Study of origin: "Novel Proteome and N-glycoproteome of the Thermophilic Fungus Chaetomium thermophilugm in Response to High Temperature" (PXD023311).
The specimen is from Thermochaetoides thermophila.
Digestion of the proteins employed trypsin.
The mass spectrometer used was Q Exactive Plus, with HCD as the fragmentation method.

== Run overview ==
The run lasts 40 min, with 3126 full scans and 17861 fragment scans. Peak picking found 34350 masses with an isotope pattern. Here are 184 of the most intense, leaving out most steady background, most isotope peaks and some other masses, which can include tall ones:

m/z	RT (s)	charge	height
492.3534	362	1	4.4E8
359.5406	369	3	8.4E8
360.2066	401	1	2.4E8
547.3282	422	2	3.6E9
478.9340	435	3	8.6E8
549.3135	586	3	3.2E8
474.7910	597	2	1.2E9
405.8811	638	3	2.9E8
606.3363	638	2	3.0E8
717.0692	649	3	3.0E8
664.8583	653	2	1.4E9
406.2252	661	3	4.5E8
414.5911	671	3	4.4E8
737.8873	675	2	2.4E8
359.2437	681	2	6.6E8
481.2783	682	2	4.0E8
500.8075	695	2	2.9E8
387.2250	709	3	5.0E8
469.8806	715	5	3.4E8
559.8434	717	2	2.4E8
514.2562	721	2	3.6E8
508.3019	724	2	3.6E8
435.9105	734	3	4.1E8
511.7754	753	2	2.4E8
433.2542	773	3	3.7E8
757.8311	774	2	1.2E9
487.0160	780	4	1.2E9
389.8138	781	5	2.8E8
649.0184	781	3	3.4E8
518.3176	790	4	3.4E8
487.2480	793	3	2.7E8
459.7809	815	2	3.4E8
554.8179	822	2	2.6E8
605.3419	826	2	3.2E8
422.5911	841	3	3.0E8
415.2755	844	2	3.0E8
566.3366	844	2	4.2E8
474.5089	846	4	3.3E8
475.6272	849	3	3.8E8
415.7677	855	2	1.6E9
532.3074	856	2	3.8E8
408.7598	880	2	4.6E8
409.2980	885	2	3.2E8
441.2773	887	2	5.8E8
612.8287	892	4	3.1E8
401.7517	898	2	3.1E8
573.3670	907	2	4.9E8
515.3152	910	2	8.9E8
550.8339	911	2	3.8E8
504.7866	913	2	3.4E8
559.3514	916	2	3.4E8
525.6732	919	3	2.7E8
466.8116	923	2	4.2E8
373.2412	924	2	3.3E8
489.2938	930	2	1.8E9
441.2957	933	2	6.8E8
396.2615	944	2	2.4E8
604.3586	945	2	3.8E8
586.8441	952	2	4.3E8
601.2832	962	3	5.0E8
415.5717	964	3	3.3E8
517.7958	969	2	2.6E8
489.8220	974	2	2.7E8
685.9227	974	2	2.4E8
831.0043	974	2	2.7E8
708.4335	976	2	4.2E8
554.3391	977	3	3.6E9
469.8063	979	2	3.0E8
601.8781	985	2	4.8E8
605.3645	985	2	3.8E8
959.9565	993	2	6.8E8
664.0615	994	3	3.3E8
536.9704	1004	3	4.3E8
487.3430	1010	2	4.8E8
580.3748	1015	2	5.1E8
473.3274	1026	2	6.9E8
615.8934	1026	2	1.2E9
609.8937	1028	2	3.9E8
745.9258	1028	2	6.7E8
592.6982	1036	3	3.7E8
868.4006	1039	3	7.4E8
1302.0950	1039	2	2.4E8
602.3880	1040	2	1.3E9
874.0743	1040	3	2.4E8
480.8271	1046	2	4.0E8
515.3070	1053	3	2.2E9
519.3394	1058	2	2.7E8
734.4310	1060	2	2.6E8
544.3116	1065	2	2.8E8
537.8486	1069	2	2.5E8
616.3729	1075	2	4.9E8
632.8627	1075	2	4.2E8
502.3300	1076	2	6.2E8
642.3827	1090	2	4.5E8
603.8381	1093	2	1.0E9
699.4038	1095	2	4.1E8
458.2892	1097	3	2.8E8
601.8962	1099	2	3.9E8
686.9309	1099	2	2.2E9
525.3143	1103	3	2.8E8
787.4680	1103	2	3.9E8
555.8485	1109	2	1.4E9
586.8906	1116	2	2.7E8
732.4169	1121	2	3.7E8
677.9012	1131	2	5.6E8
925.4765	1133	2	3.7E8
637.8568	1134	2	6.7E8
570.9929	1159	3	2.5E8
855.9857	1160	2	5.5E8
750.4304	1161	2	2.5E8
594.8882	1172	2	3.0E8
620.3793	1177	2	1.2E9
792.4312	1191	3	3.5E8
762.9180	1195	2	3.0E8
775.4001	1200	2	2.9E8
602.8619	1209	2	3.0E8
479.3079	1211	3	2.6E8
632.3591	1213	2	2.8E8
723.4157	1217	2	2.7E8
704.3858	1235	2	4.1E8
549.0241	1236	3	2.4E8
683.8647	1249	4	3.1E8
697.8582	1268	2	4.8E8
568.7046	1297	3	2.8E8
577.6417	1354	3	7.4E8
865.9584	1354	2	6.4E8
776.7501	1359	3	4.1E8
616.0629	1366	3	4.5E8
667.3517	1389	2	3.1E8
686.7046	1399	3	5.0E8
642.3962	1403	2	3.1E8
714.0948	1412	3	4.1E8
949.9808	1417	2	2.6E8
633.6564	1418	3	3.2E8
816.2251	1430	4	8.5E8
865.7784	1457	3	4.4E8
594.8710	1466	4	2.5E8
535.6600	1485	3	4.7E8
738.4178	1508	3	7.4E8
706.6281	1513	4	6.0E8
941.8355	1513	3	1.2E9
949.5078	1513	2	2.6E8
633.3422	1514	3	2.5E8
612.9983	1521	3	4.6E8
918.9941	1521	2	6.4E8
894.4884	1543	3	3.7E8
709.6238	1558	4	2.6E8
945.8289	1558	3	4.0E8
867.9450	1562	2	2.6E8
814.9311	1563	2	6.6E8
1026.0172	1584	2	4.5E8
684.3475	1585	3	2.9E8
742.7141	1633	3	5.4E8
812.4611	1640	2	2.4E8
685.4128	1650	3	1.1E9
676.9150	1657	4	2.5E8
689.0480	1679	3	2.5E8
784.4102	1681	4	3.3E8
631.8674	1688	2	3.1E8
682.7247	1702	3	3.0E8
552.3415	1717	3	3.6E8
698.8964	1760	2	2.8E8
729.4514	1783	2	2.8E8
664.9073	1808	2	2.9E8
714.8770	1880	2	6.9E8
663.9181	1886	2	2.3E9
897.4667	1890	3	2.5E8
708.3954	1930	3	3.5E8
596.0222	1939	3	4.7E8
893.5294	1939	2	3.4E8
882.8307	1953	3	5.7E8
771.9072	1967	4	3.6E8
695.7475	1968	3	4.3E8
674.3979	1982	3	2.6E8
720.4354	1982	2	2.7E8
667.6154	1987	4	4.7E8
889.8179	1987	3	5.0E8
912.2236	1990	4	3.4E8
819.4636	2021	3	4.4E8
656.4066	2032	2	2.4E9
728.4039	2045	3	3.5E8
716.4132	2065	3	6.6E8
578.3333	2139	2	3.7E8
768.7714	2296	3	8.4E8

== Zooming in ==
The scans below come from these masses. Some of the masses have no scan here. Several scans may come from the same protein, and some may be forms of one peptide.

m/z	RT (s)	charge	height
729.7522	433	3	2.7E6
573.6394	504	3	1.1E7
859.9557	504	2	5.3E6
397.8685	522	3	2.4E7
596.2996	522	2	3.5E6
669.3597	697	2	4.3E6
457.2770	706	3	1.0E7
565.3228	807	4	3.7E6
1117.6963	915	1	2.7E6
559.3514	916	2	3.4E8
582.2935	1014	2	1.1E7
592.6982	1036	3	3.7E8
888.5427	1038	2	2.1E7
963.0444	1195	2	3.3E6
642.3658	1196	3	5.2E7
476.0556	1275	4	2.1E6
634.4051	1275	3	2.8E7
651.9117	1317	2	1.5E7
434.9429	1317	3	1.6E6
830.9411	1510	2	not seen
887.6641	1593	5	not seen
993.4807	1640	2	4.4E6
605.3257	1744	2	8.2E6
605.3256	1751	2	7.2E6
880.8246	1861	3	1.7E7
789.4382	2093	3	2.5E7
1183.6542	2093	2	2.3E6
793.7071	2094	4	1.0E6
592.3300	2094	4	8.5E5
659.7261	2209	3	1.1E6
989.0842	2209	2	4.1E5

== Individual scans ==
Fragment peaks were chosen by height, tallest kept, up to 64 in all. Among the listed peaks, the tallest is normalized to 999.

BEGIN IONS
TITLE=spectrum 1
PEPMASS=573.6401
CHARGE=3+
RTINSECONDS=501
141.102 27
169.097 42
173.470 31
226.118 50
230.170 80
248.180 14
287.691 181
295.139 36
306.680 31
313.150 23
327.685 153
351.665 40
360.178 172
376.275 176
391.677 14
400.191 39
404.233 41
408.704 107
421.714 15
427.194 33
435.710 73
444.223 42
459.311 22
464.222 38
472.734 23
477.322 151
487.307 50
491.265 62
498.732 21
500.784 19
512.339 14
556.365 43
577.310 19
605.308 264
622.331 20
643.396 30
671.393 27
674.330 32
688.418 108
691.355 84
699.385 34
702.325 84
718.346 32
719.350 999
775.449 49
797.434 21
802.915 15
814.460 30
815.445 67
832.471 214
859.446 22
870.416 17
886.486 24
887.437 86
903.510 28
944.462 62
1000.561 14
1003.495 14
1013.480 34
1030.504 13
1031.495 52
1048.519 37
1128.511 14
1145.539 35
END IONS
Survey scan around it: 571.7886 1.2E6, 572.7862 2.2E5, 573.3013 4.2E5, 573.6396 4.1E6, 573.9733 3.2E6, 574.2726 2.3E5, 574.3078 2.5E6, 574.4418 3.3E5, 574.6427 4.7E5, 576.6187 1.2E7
Ions assigned: {"internal-PA-28": 141.102, "internal-PA": 169.097, "internal-PAG": 226.118, "cleaved tag": 230.170, "y3^2": 287.691, "internal-NPT-18": 295.139, "internal-NPT": 313.150, "y1": 376.275, "b2": 404.233, "internal-PAGSN": 427.194, "y2-18": 459.311, "y2": 477.322, "b3": 491.265, "y8^2": 500.784, "y3-18": 556.365, "a4": 577.310, "b4": 605.308, "y4-17": 671.393, "y4": 688.418, "a5": 691.355, "b5-17": 702.325, "b5": 719.350, "y5": 775.449, "y6-18": 814.460, "y6-17": 815.445, "y6": 832.471, "a7": 859.446, "b7-17": 870.416, "y7-17": 886.486, "b7": 887.437, "y7": 903.510, "b8": 944.462, "y8": 1000.561, "a9": 1003.495, "b9-18": 1013.480, "b9": 1031.495, "b10-17": 1128.511, "b10": 1145.539}
Putative peptide: (tmt)-SSSNNPAGSNPTK(tmt)
Posterior probability: 99%
Other possibilities: -
Protein: Uncharacterized protein (CTHT_0070440, G0SHL3, Chaetomium thermophilum)

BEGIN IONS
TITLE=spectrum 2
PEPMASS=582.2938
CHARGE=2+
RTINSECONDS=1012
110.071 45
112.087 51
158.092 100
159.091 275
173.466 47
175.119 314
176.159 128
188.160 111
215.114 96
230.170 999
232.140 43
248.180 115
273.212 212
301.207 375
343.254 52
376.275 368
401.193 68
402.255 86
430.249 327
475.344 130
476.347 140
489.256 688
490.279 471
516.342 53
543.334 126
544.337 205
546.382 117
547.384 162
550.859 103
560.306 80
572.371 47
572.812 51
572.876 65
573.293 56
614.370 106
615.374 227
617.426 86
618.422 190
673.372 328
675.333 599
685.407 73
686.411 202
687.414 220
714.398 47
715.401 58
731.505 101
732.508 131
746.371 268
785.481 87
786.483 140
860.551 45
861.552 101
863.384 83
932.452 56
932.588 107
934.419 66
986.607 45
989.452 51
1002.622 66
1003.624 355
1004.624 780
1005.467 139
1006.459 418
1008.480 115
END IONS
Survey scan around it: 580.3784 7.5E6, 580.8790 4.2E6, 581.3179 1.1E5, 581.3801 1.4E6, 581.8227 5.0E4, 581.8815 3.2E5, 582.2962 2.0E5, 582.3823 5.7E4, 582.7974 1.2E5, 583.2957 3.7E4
Ions assigned: {"R-17 immonium": 112.087, "y1-17": 158.092, "W immonium": 159.091, "y1": 175.119, "y2-17": 215.114, "cleaved tag": 230.170, "y2": 232.140, "a1": 273.212, "b1": 301.207, "y3-17": 401.193, "y4": 489.256, "b3": 560.306, "parent-18^2": 573.293, "b4": 675.333, "b5": 746.371, "y7": 863.384, "b6": 932.452}
Putative peptide: (tmt)-AMQDAWGR
Posterior probability: 99%
Other possibilities: -
Protein: Uncharacterized protein (CTHT_0070440, G0SHL3, Chaetomium thermophilum)

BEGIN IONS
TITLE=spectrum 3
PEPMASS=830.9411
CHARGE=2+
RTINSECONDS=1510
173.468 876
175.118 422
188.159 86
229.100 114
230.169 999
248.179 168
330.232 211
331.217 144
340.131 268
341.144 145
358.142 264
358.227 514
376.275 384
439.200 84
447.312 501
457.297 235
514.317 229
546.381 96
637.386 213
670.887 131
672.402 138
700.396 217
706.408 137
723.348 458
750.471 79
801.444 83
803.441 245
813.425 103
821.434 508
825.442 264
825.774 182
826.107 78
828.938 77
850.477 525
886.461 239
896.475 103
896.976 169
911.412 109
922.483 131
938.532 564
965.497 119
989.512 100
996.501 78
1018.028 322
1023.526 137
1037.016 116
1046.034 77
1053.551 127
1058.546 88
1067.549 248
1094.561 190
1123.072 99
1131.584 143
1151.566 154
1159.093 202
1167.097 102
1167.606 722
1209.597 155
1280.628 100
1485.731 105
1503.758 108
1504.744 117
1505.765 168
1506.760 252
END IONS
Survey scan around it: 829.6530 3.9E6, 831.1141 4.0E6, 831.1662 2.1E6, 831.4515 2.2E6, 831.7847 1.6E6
Ions assigned: {"cleaved tag": 230.169, "b1": 331.217, "y1": 376.275, "y4": 637.386, "b4": 723.348, "y5": 750.471, "b6": 911.412, "y7": 938.532, "y8": 1053.551, "y9": 1167.606}
Putative peptide: (tmt)-TYNN(deam)GMLGGFK(tmt)
Posterior probability: 99%
Other possibilities: -
Protein: Putative mitochondrial phosphate carrier protein (CTHT_0005820, G0RY88, Chaetomium thermophilum)

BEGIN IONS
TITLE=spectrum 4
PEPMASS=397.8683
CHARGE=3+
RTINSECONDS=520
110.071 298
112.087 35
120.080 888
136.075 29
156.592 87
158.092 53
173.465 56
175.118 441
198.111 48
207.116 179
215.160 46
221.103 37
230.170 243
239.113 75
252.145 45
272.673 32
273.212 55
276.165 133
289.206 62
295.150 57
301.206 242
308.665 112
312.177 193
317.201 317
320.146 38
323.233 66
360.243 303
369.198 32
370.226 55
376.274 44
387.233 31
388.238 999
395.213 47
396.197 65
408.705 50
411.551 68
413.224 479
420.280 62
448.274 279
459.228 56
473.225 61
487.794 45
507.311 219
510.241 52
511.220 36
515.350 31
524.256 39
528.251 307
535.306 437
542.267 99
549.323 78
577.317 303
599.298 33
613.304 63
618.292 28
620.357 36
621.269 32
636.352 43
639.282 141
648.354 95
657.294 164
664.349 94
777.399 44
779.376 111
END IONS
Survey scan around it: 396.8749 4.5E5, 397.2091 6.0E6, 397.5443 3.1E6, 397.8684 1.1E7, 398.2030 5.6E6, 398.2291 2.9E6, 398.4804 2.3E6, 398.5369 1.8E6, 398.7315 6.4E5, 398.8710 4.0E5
Ions assigned: {"H immonium": 110.071, "R-17 immonium": 112.087, "F immonium": 120.080, "y2^2": 156.592, "y1-17": 158.092, "y1": 175.118, "y3-18^2": 198.111, "y3^2": 207.116, "internal-TH-18": 221.103, "cleaved tag": 230.170, "internal-TH": 239.113, "a1": 289.206, "y2-17": 295.150, "y2": 312.177, "b1": 317.201, "y5-18^2": 320.146, "a2": 360.243, "b2-18": 370.226, "b2": 388.238, "y3-18": 395.213, "y3-17": 396.197, "y3": 413.224, "a3": 507.311, "y4-18": 510.241, "y4-17": 511.220, "y4": 528.251, "b3": 535.306, "a4": 636.352, "y5-18": 639.282, "y5": 657.294, "b4": 664.349, "b5": 779.376}
Putative peptide: (tmt)-SAFEDTHR
Posterior probability: 99%
Other possibilities: -
Protein: Uncharacterized protein (CTHT_0070440, G0SHL3, Chaetomium thermophilum)
Looks chimeric with: (tmt)-AFEAEHTR, charge 3, m/z 397.21; its peaks: y2 276.165, b2 448.274, y4 542.267, b3 577.317, y5 613.304, b4 648.354, b5 777.399

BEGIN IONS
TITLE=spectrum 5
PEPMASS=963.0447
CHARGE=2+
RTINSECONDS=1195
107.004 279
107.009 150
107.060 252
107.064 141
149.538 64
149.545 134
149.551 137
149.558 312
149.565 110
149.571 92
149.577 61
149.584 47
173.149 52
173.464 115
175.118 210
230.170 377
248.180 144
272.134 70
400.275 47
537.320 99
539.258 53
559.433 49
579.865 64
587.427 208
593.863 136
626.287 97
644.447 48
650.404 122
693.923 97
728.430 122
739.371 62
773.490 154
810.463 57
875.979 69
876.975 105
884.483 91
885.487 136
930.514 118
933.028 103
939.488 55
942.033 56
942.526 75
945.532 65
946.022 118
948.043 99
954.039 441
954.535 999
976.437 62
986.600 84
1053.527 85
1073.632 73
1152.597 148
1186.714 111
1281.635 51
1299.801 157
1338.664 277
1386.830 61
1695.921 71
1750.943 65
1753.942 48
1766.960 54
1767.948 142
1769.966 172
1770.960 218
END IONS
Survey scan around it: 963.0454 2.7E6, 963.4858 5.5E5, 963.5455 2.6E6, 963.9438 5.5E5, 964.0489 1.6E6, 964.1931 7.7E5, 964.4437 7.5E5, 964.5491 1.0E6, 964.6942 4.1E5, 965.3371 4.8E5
Ions assigned: {"y1": 175.118, "cleaved tag": 230.170, "y2-17": 272.134, "b6^2": 537.320, "y4": 539.258, "a1": 559.433, "b1": 587.427, "b7^2": 593.863, "y5": 626.287, "b2": 644.447, "b8^2": 650.404, "b9^2": 693.923, "b10-18^2": 728.430, "y6": 739.371, "b3": 773.490, "y8": 939.488, "parent-18^2": 954.039, "parent-17^2": 954.535, "b5": 986.600, "y9": 1053.527, "b6": 1073.632, "y10": 1152.597, "b7": 1186.714, "y11": 1281.635, "b8": 1299.801, "y12": 1338.664, "b9": 1386.830}
Putative peptide: (tmt)-K(tmt)GEVNSIISSYNR
Posterior probability: 99%
Other possibilities: -
Protein: Aconitate hydratase, mitochondrial (CTHT_0048840, G0SB45, Chaetomium thermophilum)

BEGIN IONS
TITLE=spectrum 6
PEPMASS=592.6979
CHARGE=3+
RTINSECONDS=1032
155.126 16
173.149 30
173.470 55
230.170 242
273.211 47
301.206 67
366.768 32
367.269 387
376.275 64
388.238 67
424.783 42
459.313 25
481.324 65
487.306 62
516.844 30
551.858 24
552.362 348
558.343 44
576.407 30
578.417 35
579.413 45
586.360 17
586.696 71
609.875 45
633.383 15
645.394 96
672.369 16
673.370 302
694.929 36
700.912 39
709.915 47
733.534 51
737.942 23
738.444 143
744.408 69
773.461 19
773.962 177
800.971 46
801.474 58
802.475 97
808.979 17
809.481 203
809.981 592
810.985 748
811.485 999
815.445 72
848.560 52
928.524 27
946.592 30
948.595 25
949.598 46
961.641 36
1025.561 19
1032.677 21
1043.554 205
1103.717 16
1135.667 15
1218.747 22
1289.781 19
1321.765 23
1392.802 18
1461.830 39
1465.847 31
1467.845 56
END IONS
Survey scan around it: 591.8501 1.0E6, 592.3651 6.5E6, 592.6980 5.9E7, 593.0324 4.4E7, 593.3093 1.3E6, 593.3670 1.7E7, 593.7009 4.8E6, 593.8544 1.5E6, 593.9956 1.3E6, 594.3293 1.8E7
Ions assigned: {"cleaved tag": 230.170, "a1": 273.211, "b1": 301.206, "y2^2": 367.269, "y1": 376.275, "b2": 388.238, "y3^2": 424.783, "a3": 459.313, "y4^2": 481.324, "b3": 487.306, "y5^2": 516.844, "y6^2": 552.362, "b4": 558.343, "parent-18^3": 586.696, "y7^2": 609.875, "y8^2": 645.394, "b5": 673.370, "y9^2": 694.929, "b10^2": 700.912, "y2": 733.534, "y10^2": 738.444, "b6": 744.408, "b7": 815.445, "y3": 848.560, "b8": 928.524, "y4": 961.641, "y5": 1032.677, "b9": 1043.554, "y6": 1103.717, "y7": 1218.747, "y8": 1289.781}
Putative peptide: (tmt)-ASVADAALDK(tmt)K(tmt)
Posterior probability: 99%
Other possibilities: -
Protein: Aconitate hydratase, mitochondrial (CTHT_0048840, G0SB45, Chaetomium thermophilum)

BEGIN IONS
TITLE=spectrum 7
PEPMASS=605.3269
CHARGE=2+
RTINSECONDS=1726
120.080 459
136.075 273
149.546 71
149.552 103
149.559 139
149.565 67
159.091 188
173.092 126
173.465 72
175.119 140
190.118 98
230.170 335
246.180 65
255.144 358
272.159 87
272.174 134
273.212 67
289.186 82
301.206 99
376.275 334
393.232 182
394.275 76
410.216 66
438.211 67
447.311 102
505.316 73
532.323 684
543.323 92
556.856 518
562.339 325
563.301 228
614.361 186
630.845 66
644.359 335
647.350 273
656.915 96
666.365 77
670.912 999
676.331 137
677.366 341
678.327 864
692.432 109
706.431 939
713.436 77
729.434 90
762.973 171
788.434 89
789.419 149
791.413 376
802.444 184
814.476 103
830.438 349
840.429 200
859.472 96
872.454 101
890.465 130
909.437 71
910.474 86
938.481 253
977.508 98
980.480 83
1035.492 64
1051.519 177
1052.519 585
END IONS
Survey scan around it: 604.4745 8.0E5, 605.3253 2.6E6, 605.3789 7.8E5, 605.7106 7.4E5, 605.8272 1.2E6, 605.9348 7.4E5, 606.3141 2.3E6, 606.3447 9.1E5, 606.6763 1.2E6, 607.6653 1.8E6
Ions assigned: {"F immonium": 120.080, "y1": 175.119, "cleaved tag": 230.170, "y2-17": 255.144, "y2": 272.174, "a1": 273.212, "b1": 301.206, "y4": 532.323, "b3": 563.301, "y5": 647.350, "b4": 678.327, "b5": 791.413, "y7": 909.437, "b6": 938.481}
Putative peptide: (tmt)-AFDDLFPR
Posterior probability: 99%
Other possibilities: -
Protein: Uncharacterized protein (CTHT_0070440, G0SHL3, Chaetomium thermophilum)

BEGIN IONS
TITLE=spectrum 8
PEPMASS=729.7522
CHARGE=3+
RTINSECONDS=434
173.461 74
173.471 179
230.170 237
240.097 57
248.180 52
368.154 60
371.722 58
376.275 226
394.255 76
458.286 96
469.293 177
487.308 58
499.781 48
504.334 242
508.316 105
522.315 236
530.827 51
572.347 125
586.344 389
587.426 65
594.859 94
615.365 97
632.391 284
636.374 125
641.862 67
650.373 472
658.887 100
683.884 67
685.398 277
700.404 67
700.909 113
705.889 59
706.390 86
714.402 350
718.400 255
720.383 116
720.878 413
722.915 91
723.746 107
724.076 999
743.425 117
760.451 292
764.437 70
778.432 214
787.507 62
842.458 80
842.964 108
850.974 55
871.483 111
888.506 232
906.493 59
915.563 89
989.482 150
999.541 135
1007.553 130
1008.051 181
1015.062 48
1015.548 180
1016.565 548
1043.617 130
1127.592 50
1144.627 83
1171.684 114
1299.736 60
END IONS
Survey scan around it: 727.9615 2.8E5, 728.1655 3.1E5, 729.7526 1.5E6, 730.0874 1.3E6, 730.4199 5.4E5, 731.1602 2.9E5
Ions assigned: {"cleaved tag": 230.170, "y1": 376.275, "b3^2": 394.255, "b4^2": 458.286, "y2-17": 487.308, "y2": 504.334, "b5^2": 522.315, "b6^2": 586.344, "b1": 587.426, "y3-17": 615.365, "y3": 632.391, "b7-17^2": 641.862, "b7^2": 650.373, "b8-17^2": 705.889, "b8-17^2 iso1": 706.390, "b8^2": 714.402, "parent-18^3": 723.746, "parent-17^3": 724.076, "y4-17": 743.425, "y4": 760.451, "b9^2": 778.432, "b3": 787.507, "b10^2": 842.458, "b10^2 iso1": 842.964, "y5-17": 871.483, "y5": 888.506, "b11^2": 906.493, "b4": 915.563, "y6-17": 999.541, "y6": 1016.565, "b5": 1043.617, "y7-17": 1127.592, "y7": 1144.627, "b6": 1171.684, "b7": 1299.736}
Putative peptide: (tmt)-K(tmt)AEQQQQQQQQK(tmt)
Posterior probability: 99%
Other possibilities: -
Protein: Heat shock protein 70-like protein (CTHT_0015230, G0S1X9, Chaetomium thermophilum)

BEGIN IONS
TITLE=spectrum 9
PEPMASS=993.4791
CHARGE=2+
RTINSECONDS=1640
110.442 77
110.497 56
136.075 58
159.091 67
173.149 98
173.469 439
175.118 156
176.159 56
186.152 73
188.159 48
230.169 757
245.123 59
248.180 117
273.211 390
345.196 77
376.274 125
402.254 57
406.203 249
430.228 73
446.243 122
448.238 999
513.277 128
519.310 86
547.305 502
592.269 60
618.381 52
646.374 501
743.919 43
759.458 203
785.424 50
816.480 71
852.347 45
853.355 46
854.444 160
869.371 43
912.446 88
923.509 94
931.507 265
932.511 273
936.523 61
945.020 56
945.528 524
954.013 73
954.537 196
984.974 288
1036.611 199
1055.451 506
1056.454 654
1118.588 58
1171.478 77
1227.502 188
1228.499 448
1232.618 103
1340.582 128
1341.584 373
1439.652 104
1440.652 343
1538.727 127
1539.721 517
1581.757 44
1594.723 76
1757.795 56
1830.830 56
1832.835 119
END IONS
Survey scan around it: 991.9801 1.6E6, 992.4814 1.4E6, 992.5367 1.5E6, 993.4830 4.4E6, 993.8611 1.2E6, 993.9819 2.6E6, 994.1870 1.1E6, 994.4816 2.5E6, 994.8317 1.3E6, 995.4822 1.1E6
Ions assigned: {"Y immonium": 136.075, "W immonium": 159.091, "y1": 175.118, "cleaved tag": 230.169, "y2-17": 245.123, "y4": 406.203, "b1": 448.238, "a2": 519.310, "b2": 547.305, "y6": 592.269, "a3": 618.381, "b3": 646.374, "b4": 759.458, "b5": 816.480, "y8-17": 852.347, "y8-17 iso1": 853.355, "y8": 869.371, "b6": 931.507, "b6 iso1": 932.511, "parent-17^2": 984.974, "y9": 1055.451, "y9 iso1": 1056.454, "y11": 1227.502, "y12": 1340.582, "y13": 1439.652, "y14": 1538.727}
Putative peptide: (tmt)-W(diox)VVIGDWNYGEGSSR
Posterior probability: 90%
Other possibilities: -
Protein: Aconitate hydratase, mitochondrial (CTHT_0048840, G0SB45, Chaetomium thermophilum)

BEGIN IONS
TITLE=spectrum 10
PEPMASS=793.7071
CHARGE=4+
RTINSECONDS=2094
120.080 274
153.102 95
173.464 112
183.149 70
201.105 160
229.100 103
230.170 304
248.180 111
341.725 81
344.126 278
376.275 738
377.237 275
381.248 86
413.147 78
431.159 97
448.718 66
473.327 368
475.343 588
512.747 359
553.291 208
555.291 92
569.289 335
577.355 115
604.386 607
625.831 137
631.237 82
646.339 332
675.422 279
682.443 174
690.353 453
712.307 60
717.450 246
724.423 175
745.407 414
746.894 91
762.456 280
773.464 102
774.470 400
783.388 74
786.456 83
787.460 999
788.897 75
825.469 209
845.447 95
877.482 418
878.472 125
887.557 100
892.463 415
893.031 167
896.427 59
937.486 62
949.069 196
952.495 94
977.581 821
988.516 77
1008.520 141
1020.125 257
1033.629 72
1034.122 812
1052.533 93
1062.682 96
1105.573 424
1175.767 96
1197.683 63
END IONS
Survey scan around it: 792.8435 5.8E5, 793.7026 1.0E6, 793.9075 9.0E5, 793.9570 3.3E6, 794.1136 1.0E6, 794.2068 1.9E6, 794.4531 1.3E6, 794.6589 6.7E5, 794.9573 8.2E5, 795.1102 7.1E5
Ions assigned: {"F immonium": 120.080, "internal-PM-28": 201.105, "internal-PM": 229.100, "cleaved tag": 230.170, "internal-PMD": 344.126, "y1": 376.275, "b1": 377.237, "internal-PLLG": 381.248, "internal-PMDS": 431.159, "y2": 475.343, "y8^2": 553.291, "y3": 604.386, "internal-PMDSAE": 631.237, "b4": 646.339, "y4": 675.422, "internal-PNLK(tmt)": 682.443, "b5": 745.407, "y5": 762.456, "b10^2": 787.460, "y6": 877.482, "b13^2": 949.069, "b14^2": 977.581, "y7": 1008.520, "b15^2": 1034.122, "y8": 1105.573}
Putative peptide: (tmt)-FPGDVFPNLK(tmt)PLLGLPMDSAEVK(tmt)
Posterior probability: 99%
Other possibilities: -
Protein: Heat shock protein 70-like protein (CTHT_0015230, G0S1X9, Chaetomium thermophilum)

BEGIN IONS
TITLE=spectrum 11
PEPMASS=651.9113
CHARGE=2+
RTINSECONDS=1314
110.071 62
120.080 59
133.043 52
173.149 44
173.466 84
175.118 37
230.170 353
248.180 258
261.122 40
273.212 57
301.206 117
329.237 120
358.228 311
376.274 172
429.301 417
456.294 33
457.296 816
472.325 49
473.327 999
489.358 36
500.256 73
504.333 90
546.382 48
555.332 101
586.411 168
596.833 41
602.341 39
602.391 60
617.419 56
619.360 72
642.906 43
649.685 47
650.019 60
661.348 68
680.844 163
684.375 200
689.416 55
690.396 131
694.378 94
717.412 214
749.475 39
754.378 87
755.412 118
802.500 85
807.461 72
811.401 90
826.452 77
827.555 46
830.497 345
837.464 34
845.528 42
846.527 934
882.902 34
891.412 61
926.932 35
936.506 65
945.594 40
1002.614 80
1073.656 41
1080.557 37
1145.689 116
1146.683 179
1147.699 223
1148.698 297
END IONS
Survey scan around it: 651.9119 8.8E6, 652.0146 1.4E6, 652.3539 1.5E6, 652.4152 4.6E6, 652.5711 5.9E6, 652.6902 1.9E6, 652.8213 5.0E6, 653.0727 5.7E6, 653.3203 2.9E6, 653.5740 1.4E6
Ions assigned: {"cleaved tag": 230.170, "internal-PY": 261.122, "a1": 273.212, "b1": 301.206, "b2": 358.228, "y1": 376.274, "a3": 429.301, "b3": 457.296, "y2": 473.327, "y3": 586.411, "parent-18^2": 642.906, "a5": 689.416, "b5": 717.412, "y4": 749.475, "a6": 802.500, "b6": 830.497, "y5": 846.527, "y6": 945.594, "y7": 1002.614}
Putative peptide: (tmt)-AGVPYLPK(tmt)
Posterior probability: 99%
Other possibilities: -
Protein: Heat shock protein 70-like protein (CTHT_0015230, G0S1X9, Chaetomium thermophilum)

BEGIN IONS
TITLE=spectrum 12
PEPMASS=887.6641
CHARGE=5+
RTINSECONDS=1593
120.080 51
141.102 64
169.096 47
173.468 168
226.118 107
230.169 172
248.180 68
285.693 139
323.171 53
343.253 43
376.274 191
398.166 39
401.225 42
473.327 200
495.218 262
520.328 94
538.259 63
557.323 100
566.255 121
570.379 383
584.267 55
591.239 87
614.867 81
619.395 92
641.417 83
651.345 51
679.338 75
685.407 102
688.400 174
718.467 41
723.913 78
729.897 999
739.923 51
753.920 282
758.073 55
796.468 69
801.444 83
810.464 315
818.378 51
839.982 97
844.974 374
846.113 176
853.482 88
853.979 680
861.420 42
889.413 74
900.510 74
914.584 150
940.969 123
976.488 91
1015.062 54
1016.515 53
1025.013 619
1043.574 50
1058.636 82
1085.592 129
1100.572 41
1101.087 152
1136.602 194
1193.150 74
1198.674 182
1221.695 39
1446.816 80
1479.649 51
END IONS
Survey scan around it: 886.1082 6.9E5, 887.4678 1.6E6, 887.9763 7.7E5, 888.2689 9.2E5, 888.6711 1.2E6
Ions assigned: {"F immonium": 120.080, "internal-PA-28": 141.102, "internal-PA": 169.096, "internal-PQ": 226.118, "cleaved tag": 230.169, "y3^2": 285.693, "internal-PPQ": 323.171, "b1": 343.253, "y1": 376.274, "internal-PQGD": 398.166, "y2": 473.327, "internal-PPQGD": 495.218, "internal-PPQGDA": 566.255, "b4": 570.379, "internal-PAGSYD": 591.239, "b8^2": 614.867, "y4": 641.417, "b5": 685.407, "b9^2": 688.400, "y11^2": 729.897, "b10^2": 753.920, "b11^2": 810.464, "b12-18^2": 844.974, "b12^2": 853.979, "y15^2": 940.969, "y16^2": 976.488, "b15^2": 1015.062, "y17^2": 1025.013, "b16^2": 1043.574, "b17^2": 1101.087, "b18^2": 1136.602, "b19^2": 1193.150}
Putative peptide: (tmt)-LVGADGK(tmt)EFMLSPPQGDALPAGSYDPGRDTYQAPPK(tmt) via the M+1 peak
Posterior probability: 99%
Other possibilities: -
Protein: Aconitate hydratase, mitochondrial (CTHT_0048840, G0SB45, Chaetomium thermophilum)

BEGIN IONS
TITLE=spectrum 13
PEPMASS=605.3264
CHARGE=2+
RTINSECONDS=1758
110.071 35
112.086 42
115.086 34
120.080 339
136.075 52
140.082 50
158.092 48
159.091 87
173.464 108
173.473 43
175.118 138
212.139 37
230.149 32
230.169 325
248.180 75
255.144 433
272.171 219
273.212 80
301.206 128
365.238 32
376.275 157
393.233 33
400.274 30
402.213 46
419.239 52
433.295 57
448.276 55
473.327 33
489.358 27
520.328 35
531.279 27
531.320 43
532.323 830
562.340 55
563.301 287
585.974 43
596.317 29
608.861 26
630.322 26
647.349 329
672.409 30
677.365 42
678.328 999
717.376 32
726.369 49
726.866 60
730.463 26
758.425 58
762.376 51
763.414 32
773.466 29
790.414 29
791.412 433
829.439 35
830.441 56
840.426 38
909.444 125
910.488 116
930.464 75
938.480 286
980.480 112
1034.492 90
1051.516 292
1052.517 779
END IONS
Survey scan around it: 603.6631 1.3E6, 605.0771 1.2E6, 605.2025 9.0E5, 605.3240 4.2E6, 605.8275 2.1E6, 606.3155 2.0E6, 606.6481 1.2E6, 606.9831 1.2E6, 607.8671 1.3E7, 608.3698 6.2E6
The same precursor as scan 7. The peaks in common include that scan's b4, b5, b6, y1, y2, y4, y5 and y7.
Ions assigned: {"R-17 immonium": 112.086, "F immonium": 120.080, "y1-17": 158.092, "y1": 175.118, "cleaved tag": 230.169, "y2-17": 255.144, "y2": 272.171, "a1": 273.212, "b1": 301.206, "y3-17": 402.213, "y3": 419.239, "b2": 448.276, "y4": 532.323, "b3": 563.301, "parent-18^2": 596.317, "y5-17": 630.322, "y5": 647.349, "b4": 678.328, "y6": 762.376, "a5": 763.414, "b5": 791.412, "y7": 909.444, "a6": 910.488, "b6": 938.480}
Putative peptide: (tmt)-AFDDLFPR
Posterior probability: 99%
Other possibilities: -
Protein: Uncharacterized protein (CTHT_0070440, G0SHL3, Chaetomium thermophilum)
Looks chimeric with: (tmt)-YPPGWFYDGEK(tmt), charge 3, m/z 606.31; its peaks: y1 376.275, y3 562.340, y4 677.365, b5 830.441, y5 840.426

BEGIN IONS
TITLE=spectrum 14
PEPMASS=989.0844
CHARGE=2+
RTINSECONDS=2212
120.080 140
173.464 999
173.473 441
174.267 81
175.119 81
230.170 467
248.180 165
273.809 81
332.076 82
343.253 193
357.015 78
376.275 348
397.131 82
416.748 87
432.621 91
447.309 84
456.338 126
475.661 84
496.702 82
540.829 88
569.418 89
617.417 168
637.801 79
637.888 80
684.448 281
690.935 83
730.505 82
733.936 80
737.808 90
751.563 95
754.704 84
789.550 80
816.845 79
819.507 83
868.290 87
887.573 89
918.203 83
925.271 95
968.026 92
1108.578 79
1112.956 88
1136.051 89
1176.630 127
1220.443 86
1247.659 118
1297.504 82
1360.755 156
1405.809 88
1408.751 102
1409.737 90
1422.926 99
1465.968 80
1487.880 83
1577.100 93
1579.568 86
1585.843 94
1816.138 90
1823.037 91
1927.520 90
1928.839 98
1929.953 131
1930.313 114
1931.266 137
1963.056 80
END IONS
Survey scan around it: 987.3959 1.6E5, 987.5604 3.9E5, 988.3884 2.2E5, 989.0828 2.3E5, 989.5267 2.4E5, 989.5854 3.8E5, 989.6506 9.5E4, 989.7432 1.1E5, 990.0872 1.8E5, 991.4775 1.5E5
Ions assigned: {"F immonium": 120.080, "cleaved tag": 230.170, "b1": 343.253, "y1": 376.275, "y2": 447.309, "b2": 456.338, "b3": 569.418, "y4": 617.417, "b4": 684.448, "y5": 730.505, "b8": 1176.630, "b9": 1247.659, "b10": 1360.755, "y11": 1408.751}
Putative peptide: (tmt)-LLIDEFESAIAVAK(tmt)
Posterior probability: 99%
Other possibilities: -
Protein: Ubiquitin thiolesterase-like protein (CTHT_0024430, G0S5D6, Chaetomium thermophilum)

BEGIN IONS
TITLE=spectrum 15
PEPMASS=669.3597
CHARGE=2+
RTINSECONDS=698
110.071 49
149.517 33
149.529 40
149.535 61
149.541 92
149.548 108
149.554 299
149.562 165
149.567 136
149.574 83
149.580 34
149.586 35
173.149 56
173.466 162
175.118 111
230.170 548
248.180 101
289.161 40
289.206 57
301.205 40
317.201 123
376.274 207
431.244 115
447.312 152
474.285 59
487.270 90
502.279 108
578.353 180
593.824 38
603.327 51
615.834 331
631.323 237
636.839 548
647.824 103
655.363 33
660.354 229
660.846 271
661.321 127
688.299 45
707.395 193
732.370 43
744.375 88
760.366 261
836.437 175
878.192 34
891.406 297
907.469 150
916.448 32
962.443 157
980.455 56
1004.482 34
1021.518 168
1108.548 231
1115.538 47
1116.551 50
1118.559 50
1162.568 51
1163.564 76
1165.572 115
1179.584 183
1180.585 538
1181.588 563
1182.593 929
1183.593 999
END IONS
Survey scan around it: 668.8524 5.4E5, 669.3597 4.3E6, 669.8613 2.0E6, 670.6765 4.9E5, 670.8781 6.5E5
Ions assigned: {"cleaved tag": 230.170, "a1": 289.206, "b1": 317.201, "y1": 376.274, "b2": 431.244, "y2": 447.312, "a3": 474.285, "b3": 502.279, "y3": 578.353, "a4": 603.327, "b4": 631.323, "parent-18^2": 660.354, "parent-17^2": 660.846, "y4": 707.395, "a5": 732.370, "b5": 760.366, "y5": 836.437, "b6": 891.406, "y6": 907.469, "b7": 962.443, "y7-17": 1004.482, "y7": 1021.518}
Putative peptide: (tmt)-SNAEEMAK(tmt)
Posterior probability: 99%
Other possibilities: -
Protein: Heat shock protein 70-like protein (CTHT_0015230, G0S1X9, Chaetomium thermophilum)

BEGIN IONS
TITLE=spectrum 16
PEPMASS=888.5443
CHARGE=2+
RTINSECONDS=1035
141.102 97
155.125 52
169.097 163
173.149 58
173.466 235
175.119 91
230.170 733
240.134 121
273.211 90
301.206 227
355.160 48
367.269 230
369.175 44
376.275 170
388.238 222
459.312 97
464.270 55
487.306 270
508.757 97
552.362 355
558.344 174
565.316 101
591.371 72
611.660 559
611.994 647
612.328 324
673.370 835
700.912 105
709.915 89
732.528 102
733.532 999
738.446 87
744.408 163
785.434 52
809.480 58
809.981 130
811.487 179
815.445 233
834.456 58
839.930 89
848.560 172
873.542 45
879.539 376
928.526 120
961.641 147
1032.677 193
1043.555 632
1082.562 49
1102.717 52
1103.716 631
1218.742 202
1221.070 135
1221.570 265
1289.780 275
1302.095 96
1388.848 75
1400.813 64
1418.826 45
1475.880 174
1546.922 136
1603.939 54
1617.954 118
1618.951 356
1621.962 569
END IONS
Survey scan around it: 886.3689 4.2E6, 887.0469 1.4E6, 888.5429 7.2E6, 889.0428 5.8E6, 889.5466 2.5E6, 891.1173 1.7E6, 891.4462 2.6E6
The same neutral mass as scan 6, in a different charge state and at about the same time. Recurring here: that scan's y3, y4, y5, y6, y6^2, y7, y8 and y10^2.
Ions assigned: {"cleaved tag": 230.170, "a1": 273.211, "b1": 301.206, "y1": 376.275, "b2": 388.238, "a3": 459.312, "b3": 487.306, "y6^2": 552.362, "b4": 558.344, "b5": 673.370, "b10^2": 700.912, "y2": 733.532, "y10^2": 738.446, "b6": 744.408, "b7": 815.445, "y3": 848.560, "parent-18^2": 879.539, "b8": 928.526, "y4": 961.641, "y5": 1032.677, "b9": 1043.555, "y6": 1103.716, "y7": 1218.742, "y8": 1289.780, "y9": 1388.848, "b10": 1400.813, "y10": 1475.880}
Putative peptide: (tmt)-ASVADAALDK(tmt)K(tmt)
Posterior probability: 99%
Other possibilities: -
Protein: Aconitate hydratase, mitochondrial (CTHT_0048840, G0SB45, Chaetomium thermophilum)

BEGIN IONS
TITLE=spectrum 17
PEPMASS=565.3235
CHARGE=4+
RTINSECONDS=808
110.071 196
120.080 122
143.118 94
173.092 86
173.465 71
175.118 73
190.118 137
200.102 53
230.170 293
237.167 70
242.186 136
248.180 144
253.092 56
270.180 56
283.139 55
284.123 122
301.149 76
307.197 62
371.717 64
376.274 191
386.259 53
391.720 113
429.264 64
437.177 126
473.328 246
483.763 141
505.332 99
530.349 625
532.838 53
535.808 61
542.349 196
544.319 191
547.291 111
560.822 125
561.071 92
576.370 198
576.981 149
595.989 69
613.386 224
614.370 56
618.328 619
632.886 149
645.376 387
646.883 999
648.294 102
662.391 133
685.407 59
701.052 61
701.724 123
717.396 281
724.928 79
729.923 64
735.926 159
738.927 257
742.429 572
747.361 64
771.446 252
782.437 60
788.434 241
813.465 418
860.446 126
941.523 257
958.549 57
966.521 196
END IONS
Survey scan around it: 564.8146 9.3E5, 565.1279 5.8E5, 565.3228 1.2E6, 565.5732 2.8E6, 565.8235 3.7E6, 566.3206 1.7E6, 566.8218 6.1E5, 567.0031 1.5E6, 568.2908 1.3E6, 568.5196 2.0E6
Ions assigned: {"H immonium": 110.071, "F immonium": 120.080, "cleaved tag": 230.170, "y2^2": 237.167, "internal-HN(deam)": 253.092, "y1": 376.274, "y5^2": 391.720, "internal-PSHN(deam)": 437.177, "y2": 473.328, "y7^2": 483.763, "internal-FK(tmt)": 505.332, "y3": 530.349, "internal-K(tmt)PS": 542.349, "b3": 547.291, "parent-18^4": 560.822, "parent-17^4": 561.071, "internal-AFK(tmt)": 576.370, "b12^3": 576.981, "b13^3": 595.989, "b4": 618.328, "y4": 645.376, "b8^2": 646.883, "y8^2": 662.391, "b5": 717.396, "b10-18^2": 729.923, "y9^2": 735.926, "b10^2": 738.927, "y10^2": 771.446, "y5": 782.437, "b6": 788.434, "y14-18^2": 941.523, "y7": 966.521}
Putative peptide: (tmt)-ETSAVAFK(tmt)PSHN(deam)GPK(tmt)
Posterior probability: 99%
Other possibilities: -
Protein: Heat shock protein 70-like protein (CTHT_0015230, G0S1X9, Chaetomium thermophilum)

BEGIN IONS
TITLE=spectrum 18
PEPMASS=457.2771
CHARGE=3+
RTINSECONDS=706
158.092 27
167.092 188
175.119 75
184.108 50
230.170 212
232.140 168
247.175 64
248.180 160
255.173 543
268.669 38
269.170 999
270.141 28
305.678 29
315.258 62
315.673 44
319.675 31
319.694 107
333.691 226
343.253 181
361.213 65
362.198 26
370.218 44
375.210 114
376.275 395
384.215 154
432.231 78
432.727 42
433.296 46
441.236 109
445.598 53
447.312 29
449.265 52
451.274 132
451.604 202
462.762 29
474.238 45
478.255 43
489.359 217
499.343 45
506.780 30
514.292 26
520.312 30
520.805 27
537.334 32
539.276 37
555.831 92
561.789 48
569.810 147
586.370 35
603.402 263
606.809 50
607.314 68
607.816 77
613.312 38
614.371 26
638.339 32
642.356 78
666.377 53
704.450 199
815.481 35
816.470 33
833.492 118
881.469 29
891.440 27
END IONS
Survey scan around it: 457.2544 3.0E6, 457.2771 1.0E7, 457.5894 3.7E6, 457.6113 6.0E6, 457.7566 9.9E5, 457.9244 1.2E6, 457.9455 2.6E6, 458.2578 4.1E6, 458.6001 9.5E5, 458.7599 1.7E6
Ions assigned: {"cleaved tag": 230.170, "b2^2": 269.170, "a1": 315.258, "b3^2": 333.691, "b1": 343.253, "b4-18^2": 375.210, "y1": 376.275, "b4^2": 384.215, "b5-18^2": 432.231, "b5-17^2": 432.727, "b5^2": 441.236, "parent-18^3": 451.274, "parent-17^3": 451.604, "y2": 489.359, "y6^2": 514.292, "b2": 537.334, "y3-17": 586.370, "y3": 603.402, "b3": 666.377, "y4": 704.450, "y5-18": 815.481, "y5-17": 816.470, "y5": 833.492, "b5": 881.469}
Putative peptide: (tmt)-IH(cam)ETNLK(tmt)
Posterior probability: 90%
Other possibilities: -
Protein: Aconitate hydratase, mitochondrial (CTHT_0048840, G0SB45, Chaetomium thermophilum)

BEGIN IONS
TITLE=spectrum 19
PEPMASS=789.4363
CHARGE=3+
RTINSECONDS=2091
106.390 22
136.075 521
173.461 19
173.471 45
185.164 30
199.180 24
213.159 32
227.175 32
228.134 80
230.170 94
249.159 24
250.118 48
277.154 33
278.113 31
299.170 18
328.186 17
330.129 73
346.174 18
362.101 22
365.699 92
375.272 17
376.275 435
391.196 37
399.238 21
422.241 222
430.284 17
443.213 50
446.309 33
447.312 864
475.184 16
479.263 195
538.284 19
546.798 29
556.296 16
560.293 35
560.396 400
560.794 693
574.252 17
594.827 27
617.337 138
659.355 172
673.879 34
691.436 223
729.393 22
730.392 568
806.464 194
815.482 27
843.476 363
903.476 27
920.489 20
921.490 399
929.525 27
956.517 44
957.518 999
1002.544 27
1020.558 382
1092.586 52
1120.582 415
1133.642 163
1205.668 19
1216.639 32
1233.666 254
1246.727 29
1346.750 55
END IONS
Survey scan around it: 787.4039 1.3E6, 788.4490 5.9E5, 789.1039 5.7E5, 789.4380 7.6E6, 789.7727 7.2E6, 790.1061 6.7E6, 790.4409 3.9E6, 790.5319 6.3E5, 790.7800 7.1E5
Ions assigned: {"Y immonium": 136.075, "internal-IV-28": 185.164, "internal-LI-28": 199.180, "internal-IV": 213.159, "internal-LI": 227.175, "internal-LN": 228.134, "cleaved tag": 230.170, "internal-YL-28": 249.159, "internal-NY-28": 250.118, "internal-YL": 277.154, "internal-NY": 278.113, "internal-ALN": 299.170, "internal-IVD": 328.186, "internal-VDD": 330.129, "internal-DDM": 362.101, "y1": 376.275, "internal-LNY": 391.196, "b2": 430.284, "internal-IVDD": 443.213, "y2": 447.312, "internal-DDMI": 475.184, "y3": 560.396, "b5": 659.355, "y4": 691.436, "b6": 730.392, "y5": 806.464, "a7": 815.482, "b7": 843.476, "y6-18": 903.476, "y6": 921.490, "a8": 929.525, "b8": 957.518, "y7-18": 1002.544, "y7": 1020.558, "a9": 1092.586, "b9": 1120.582, "y8": 1133.642, "a10": 1205.668, "b10-17": 1216.639, "b10": 1233.666, "y9": 1246.727, "b11": 1346.750}
Putative peptide: (tmt)-SLGGDALNYLIVDDMIAK(tmt)
Posterior probability: 99%
Other possibilities: -
Protein: Heat shock protein 70-like protein (CTHT_0015230, G0S1X9, Chaetomium thermophilum)

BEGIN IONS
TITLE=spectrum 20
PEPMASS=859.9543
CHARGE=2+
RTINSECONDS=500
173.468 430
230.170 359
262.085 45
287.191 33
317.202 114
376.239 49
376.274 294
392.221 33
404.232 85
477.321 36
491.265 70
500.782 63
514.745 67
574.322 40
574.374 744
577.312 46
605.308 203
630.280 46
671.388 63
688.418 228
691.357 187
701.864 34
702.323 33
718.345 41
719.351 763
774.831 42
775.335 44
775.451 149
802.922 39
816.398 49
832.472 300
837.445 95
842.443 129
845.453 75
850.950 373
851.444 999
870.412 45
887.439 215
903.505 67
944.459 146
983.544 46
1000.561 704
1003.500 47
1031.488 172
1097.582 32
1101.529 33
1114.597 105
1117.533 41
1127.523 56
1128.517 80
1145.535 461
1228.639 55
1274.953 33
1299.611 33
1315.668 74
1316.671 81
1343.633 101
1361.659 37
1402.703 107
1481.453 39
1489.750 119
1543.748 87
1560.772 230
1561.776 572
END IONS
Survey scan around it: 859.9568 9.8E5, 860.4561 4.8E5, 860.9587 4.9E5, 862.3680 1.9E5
Same neutral mass as scan 1, in a different charge state and at about the same time. The peaks in common include scan 1's y1, y2, y4, y5, y6, y7, y8 and y8^2.
Ions assigned: {"cleaved tag": 230.170, "b1": 317.202, "a2": 376.239, "y1": 376.274, "b2": 404.232, "y2": 477.321, "b3": 491.265, "y8^2": 500.782, "y3": 574.374, "a4": 577.312, "b4": 605.308, "y4-17": 671.388, "y4": 688.418, "a5": 691.357, "y12^2": 701.864, "b5-17": 702.323, "b5": 719.351, "y5": 775.451, "b6": 816.398, "y6": 832.472, "parent-18^2": 850.950, "parent-17^2": 851.444, "b7-17": 870.412, "b7": 887.439, "y7": 903.505, "b8": 944.459, "y8-17": 983.544, "y8": 1000.561, "a9": 1003.500, "b9": 1031.488, "y9-17": 1097.582, "y9": 1114.597, "a10": 1117.533, "b10-18": 1127.523, "b10-17": 1128.517, "b10": 1145.535, "y10": 1228.639, "y11": 1315.668, "y11 iso1": 1316.671, "b12": 1343.633, "y12": 1402.703}
Putative peptide: (tmt)-SSSNNPAGSNPTK(tmt)
Posterior probability: 99%
Other possibilities: -
Protein: Uncharacterized protein (CTHT_0070440, G0SHL3, Chaetomium thermophilum)

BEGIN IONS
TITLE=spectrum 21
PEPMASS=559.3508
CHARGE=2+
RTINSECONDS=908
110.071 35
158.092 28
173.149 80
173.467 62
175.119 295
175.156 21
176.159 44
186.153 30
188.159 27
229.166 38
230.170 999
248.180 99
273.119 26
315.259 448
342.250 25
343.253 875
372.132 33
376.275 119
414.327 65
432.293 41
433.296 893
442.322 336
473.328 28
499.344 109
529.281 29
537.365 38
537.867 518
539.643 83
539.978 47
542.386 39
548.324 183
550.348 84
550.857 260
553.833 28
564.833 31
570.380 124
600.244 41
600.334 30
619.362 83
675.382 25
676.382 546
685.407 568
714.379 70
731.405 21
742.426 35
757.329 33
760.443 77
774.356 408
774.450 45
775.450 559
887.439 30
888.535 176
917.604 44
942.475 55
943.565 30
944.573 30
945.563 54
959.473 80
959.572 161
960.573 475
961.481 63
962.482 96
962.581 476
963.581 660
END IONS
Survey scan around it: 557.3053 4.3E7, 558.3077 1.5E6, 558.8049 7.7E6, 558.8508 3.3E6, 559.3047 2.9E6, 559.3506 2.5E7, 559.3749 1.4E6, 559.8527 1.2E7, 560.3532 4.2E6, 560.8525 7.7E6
Ions assigned: {"cleaved tag": 230.170, "a1": 315.259, "b1": 343.253, "y1": 376.275, "a2": 414.327, "y2": 433.296, "b2": 442.322, "b3": 499.344, "a4": 542.386, "y3": 548.324, "parent-18^2": 550.348, "b4": 570.380, "y4": 619.362, "y5": 676.382, "b5": 685.407, "b6": 742.426, "y6": 775.450}
Putative peptide: (tmt)-LVGADGK(tmt)
Posterior probability: 99%
Other possibilities: -
Protein: Aconitate hydratase, mitochondrial (CTHT_0048840, G0SB45, Chaetomium thermophilum)

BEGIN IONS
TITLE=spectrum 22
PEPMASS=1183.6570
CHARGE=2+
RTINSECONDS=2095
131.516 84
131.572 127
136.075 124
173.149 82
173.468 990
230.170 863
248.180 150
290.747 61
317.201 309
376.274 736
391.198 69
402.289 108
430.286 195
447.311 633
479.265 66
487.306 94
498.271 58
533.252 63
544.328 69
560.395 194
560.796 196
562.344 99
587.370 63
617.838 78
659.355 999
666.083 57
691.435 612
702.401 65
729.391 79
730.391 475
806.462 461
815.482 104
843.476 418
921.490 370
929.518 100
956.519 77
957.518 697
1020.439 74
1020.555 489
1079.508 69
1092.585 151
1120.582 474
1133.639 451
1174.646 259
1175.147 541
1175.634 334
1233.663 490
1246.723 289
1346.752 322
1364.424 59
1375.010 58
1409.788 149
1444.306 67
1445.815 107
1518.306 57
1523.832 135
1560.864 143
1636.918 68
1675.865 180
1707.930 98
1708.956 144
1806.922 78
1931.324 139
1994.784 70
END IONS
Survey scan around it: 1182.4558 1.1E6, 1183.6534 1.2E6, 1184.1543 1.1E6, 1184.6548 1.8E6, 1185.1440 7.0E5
The same neutral mass as scan 19, in a different charge state and at about the same time. The peaks in common include that scan's y2, y3, y4, y5, y6, y7, y8 and y9.
Ions assigned: {"Y immonium": 136.075, "cleaved tag": 230.170, "b1": 317.201, "y1": 376.274, "internal-LNY": 391.198, "a2": 402.289, "b2": 430.286, "y2": 447.311, "b3": 487.306, "b4": 544.328, "y3": 560.395, "b5": 659.355, "y4": 691.435, "a6": 702.401, "b6": 730.391, "y5": 806.462, "a7": 815.482, "b7": 843.476, "y6": 921.490, "a8": 929.518, "b8": 957.518, "y7": 1020.555, "a9": 1092.585, "b9": 1120.582, "y8": 1133.639, "parent-18^2": 1174.646, "parent-17^2": 1175.147, "b10": 1233.663, "y9": 1246.723, "b11": 1346.752, "y10": 1409.788, "b12": 1445.815, "y11": 1523.832, "y12": 1636.918, "b14": 1675.865, "b15": 1806.922}
Putative peptide: (tmt)-SLGGDALNYLIVDDMIAK(tmt)
Posterior probability: 99%
Other possibilities: -
Protein: Heat shock protein 70-like protein (CTHT_0015230, G0S1X9, Chaetomium thermophilum)

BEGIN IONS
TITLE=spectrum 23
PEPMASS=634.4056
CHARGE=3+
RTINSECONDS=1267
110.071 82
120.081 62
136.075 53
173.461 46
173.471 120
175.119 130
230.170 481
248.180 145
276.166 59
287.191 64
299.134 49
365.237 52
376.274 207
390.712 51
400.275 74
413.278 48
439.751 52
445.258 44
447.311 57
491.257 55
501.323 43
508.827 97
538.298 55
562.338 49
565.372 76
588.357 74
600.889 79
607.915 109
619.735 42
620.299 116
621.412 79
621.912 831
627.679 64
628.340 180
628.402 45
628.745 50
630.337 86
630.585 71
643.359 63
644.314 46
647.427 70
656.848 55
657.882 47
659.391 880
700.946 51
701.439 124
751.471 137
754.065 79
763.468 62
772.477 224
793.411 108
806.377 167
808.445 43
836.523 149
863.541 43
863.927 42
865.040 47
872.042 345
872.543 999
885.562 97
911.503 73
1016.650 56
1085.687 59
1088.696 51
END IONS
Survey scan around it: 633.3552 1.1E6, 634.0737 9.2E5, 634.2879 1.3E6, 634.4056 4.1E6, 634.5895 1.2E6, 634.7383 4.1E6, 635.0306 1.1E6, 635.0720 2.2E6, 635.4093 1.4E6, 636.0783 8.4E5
Ions assigned: {"cleaved tag": 230.170, "b1": 287.191, "y1": 376.274, "b2": 400.275, "b3": 501.323, "y5^2": 508.827, "y3": 562.338, "y6^2": 565.372, "b4": 588.357, "y7^2": 600.889, "b8^2": 621.912, "parent-18^3": 628.402, "y4": 659.391, "y9^2": 700.946, "b5": 701.439, "y10^2": 751.471, "b11^2": 763.468, "b6": 772.477, "b7": 885.562, "y5": 1016.650}
Putative peptide: (tmt)-GITSLALK(tmt)PGEK(tmt)
Posterior probability: 99%
Other possibilities: -
Protein: Putative 2 iron, 2 sulfur cluster binding protein (CTHT_0047550, G0S9X8, Chaetomium thermophilum)

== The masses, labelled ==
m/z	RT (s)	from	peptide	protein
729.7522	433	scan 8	(tmt)-K(tmt)AEQQQQQQQQK(tmt)	Heat shock protein 70-like protein (G0S1X9)
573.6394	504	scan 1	(tmt)-SSSNNPAGSNPTK(tmt)	Uncharacterized protein (G0SHL3)
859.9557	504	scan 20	(tmt)-SSSNNPAGSNPTK(tmt)	Uncharacterized protein (G0SHL3)
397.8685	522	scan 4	(tmt)-SAFEDTHR	Uncharacterized protein (G0SHL3)
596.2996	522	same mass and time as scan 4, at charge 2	(tmt)-SAFEDTHR	Uncharacterized protein (G0SHL3)
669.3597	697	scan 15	(tmt)-SNAEEMAK(tmt)	Heat shock protein 70-like protein (G0S1X9)
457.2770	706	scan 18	(tmt)-IH(cam)ETNLK(tmt)	Aconitate hydratase, mitochondrial (G0SB45)
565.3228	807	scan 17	(tmt)-ETSAVAFK(tmt)PSHN(deam)GPK(tmt)	Heat shock protein 70-like protein (G0S1X9)
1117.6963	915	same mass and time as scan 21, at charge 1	(tmt)-LVGADGK(tmt)	Aconitate hydratase, mitochondrial (G0SB45)
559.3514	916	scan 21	(tmt)-LVGADGK(tmt)	Aconitate hydratase, mitochondrial (G0SB45)
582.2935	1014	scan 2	(tmt)-AMQDAWGR	Uncharacterized protein (G0SHL3)
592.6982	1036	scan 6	(tmt)-ASVADAALDK(tmt)K(tmt)	Aconitate hydratase, mitochondrial (G0SB45)
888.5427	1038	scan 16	(tmt)-ASVADAALDK(tmt)K(tmt)	Aconitate hydratase, mitochondrial (G0SB45)
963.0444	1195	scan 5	(tmt)-K(tmt)GEVNSIISSYNR	Aconitate hydratase, mitochondrial (G0SB45)
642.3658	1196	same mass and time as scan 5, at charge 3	(tmt)-K(tmt)GEVNSIISSYNR	Aconitate hydratase, mitochondrial (G0SB45)
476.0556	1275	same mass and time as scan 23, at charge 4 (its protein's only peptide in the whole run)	(tmt)-GITSLALK(tmt)PGEK(tmt)	Putative 2 iron, 2 sulfur cluster binding protein (G0S9X8) (rests on one peptide)
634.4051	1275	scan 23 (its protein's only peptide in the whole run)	(tmt)-GITSLALK(tmt)PGEK(tmt)	Putative 2 iron, 2 sulfur cluster binding protein (G0S9X8) (rests on one peptide)
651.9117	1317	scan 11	(tmt)-AGVPYLPK(tmt)	Heat shock protein 70-like protein (G0S1X9)
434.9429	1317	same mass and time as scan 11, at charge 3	(tmt)-AGVPYLPK(tmt)	Heat shock protein 70-like protein (G0S1X9)
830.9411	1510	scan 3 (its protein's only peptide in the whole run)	(tmt)-TYNN(deam)GMLGGFK(tmt)	Putative mitochondrial phosphate carrier protein (G0RY88) (rests on one peptide)
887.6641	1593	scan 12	(tmt)-LVGADGK(tmt)EFMLSPPQGDALPAGSYDPGRDTYQAPPK(tmt) via the M+1 peak	Aconitate hydratase, mitochondrial (G0SB45)
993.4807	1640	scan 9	(tmt)-W(diox)VVIGDWNYGEGSSR	Aconitate hydratase, mitochondrial (G0SB45)
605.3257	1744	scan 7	(tmt)-AFDDLFPR	Uncharacterized protein (G0SHL3)
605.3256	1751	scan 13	(tmt)-AFDDLFPR	Uncharacterized protein (G0SHL3)
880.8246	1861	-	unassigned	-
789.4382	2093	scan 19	(tmt)-SLGGDALNYLIVDDMIAK(tmt)	Heat shock protein 70-like protein (G0S1X9)
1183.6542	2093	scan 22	(tmt)-SLGGDALNYLIVDDMIAK(tmt)	Heat shock protein 70-like protein (G0S1X9)
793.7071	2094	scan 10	(tmt)-FPGDVFPNLK(tmt)PLLGLPMDSAEVK(tmt)	Heat shock protein 70-like protein (G0S1X9)
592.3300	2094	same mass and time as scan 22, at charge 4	(tmt)-SLGGDALNYLIVDDMIAK(tmt)	Heat shock protein 70-like protein (G0S1X9)
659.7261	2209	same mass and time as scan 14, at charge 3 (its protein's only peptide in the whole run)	(tmt)-LLIDEFESAIAVAK(tmt)	Ubiquitin thiolesterase-like protein (G0S5D6) (rests on one peptide)
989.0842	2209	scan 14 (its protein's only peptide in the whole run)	(tmt)-LLIDEFESAIAVAK(tmt)	Ubiquitin thiolesterase-like protein (G0S5D6) (rests on one peptide)

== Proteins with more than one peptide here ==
- Scans 1, 2, 4, 7, 13 and 20: 4 peptides of Uncharacterized protein (CTHT_0070440, G0SHL3, Chaetomium thermophilum). These scans cover residues 272-279, 329-336, 360-367 and 395-407 of its 497 residues.
- Scans 5, 6, 9, 12, 16, 18 and 21: 6 peptides of Aconitate hydratase, mitochondrial (CTHT_0048840, G0SB45, Chaetomium thermophilum). These scans cover residues 27-37, 446-458, 498-533, 641-655 and 678-684 of its 764 residues.
- Scans 8, 10, 11, 15, 17, 19 and 22: 6 peptides of Heat shock protein 70-like protein (CTHT_0015230, G0S1X9, Chaetomium thermophilum). These scans cover residues 61-75, 95-117, 167-174, 284-301, 669-676 and 1014-1025 of its 1037 residues.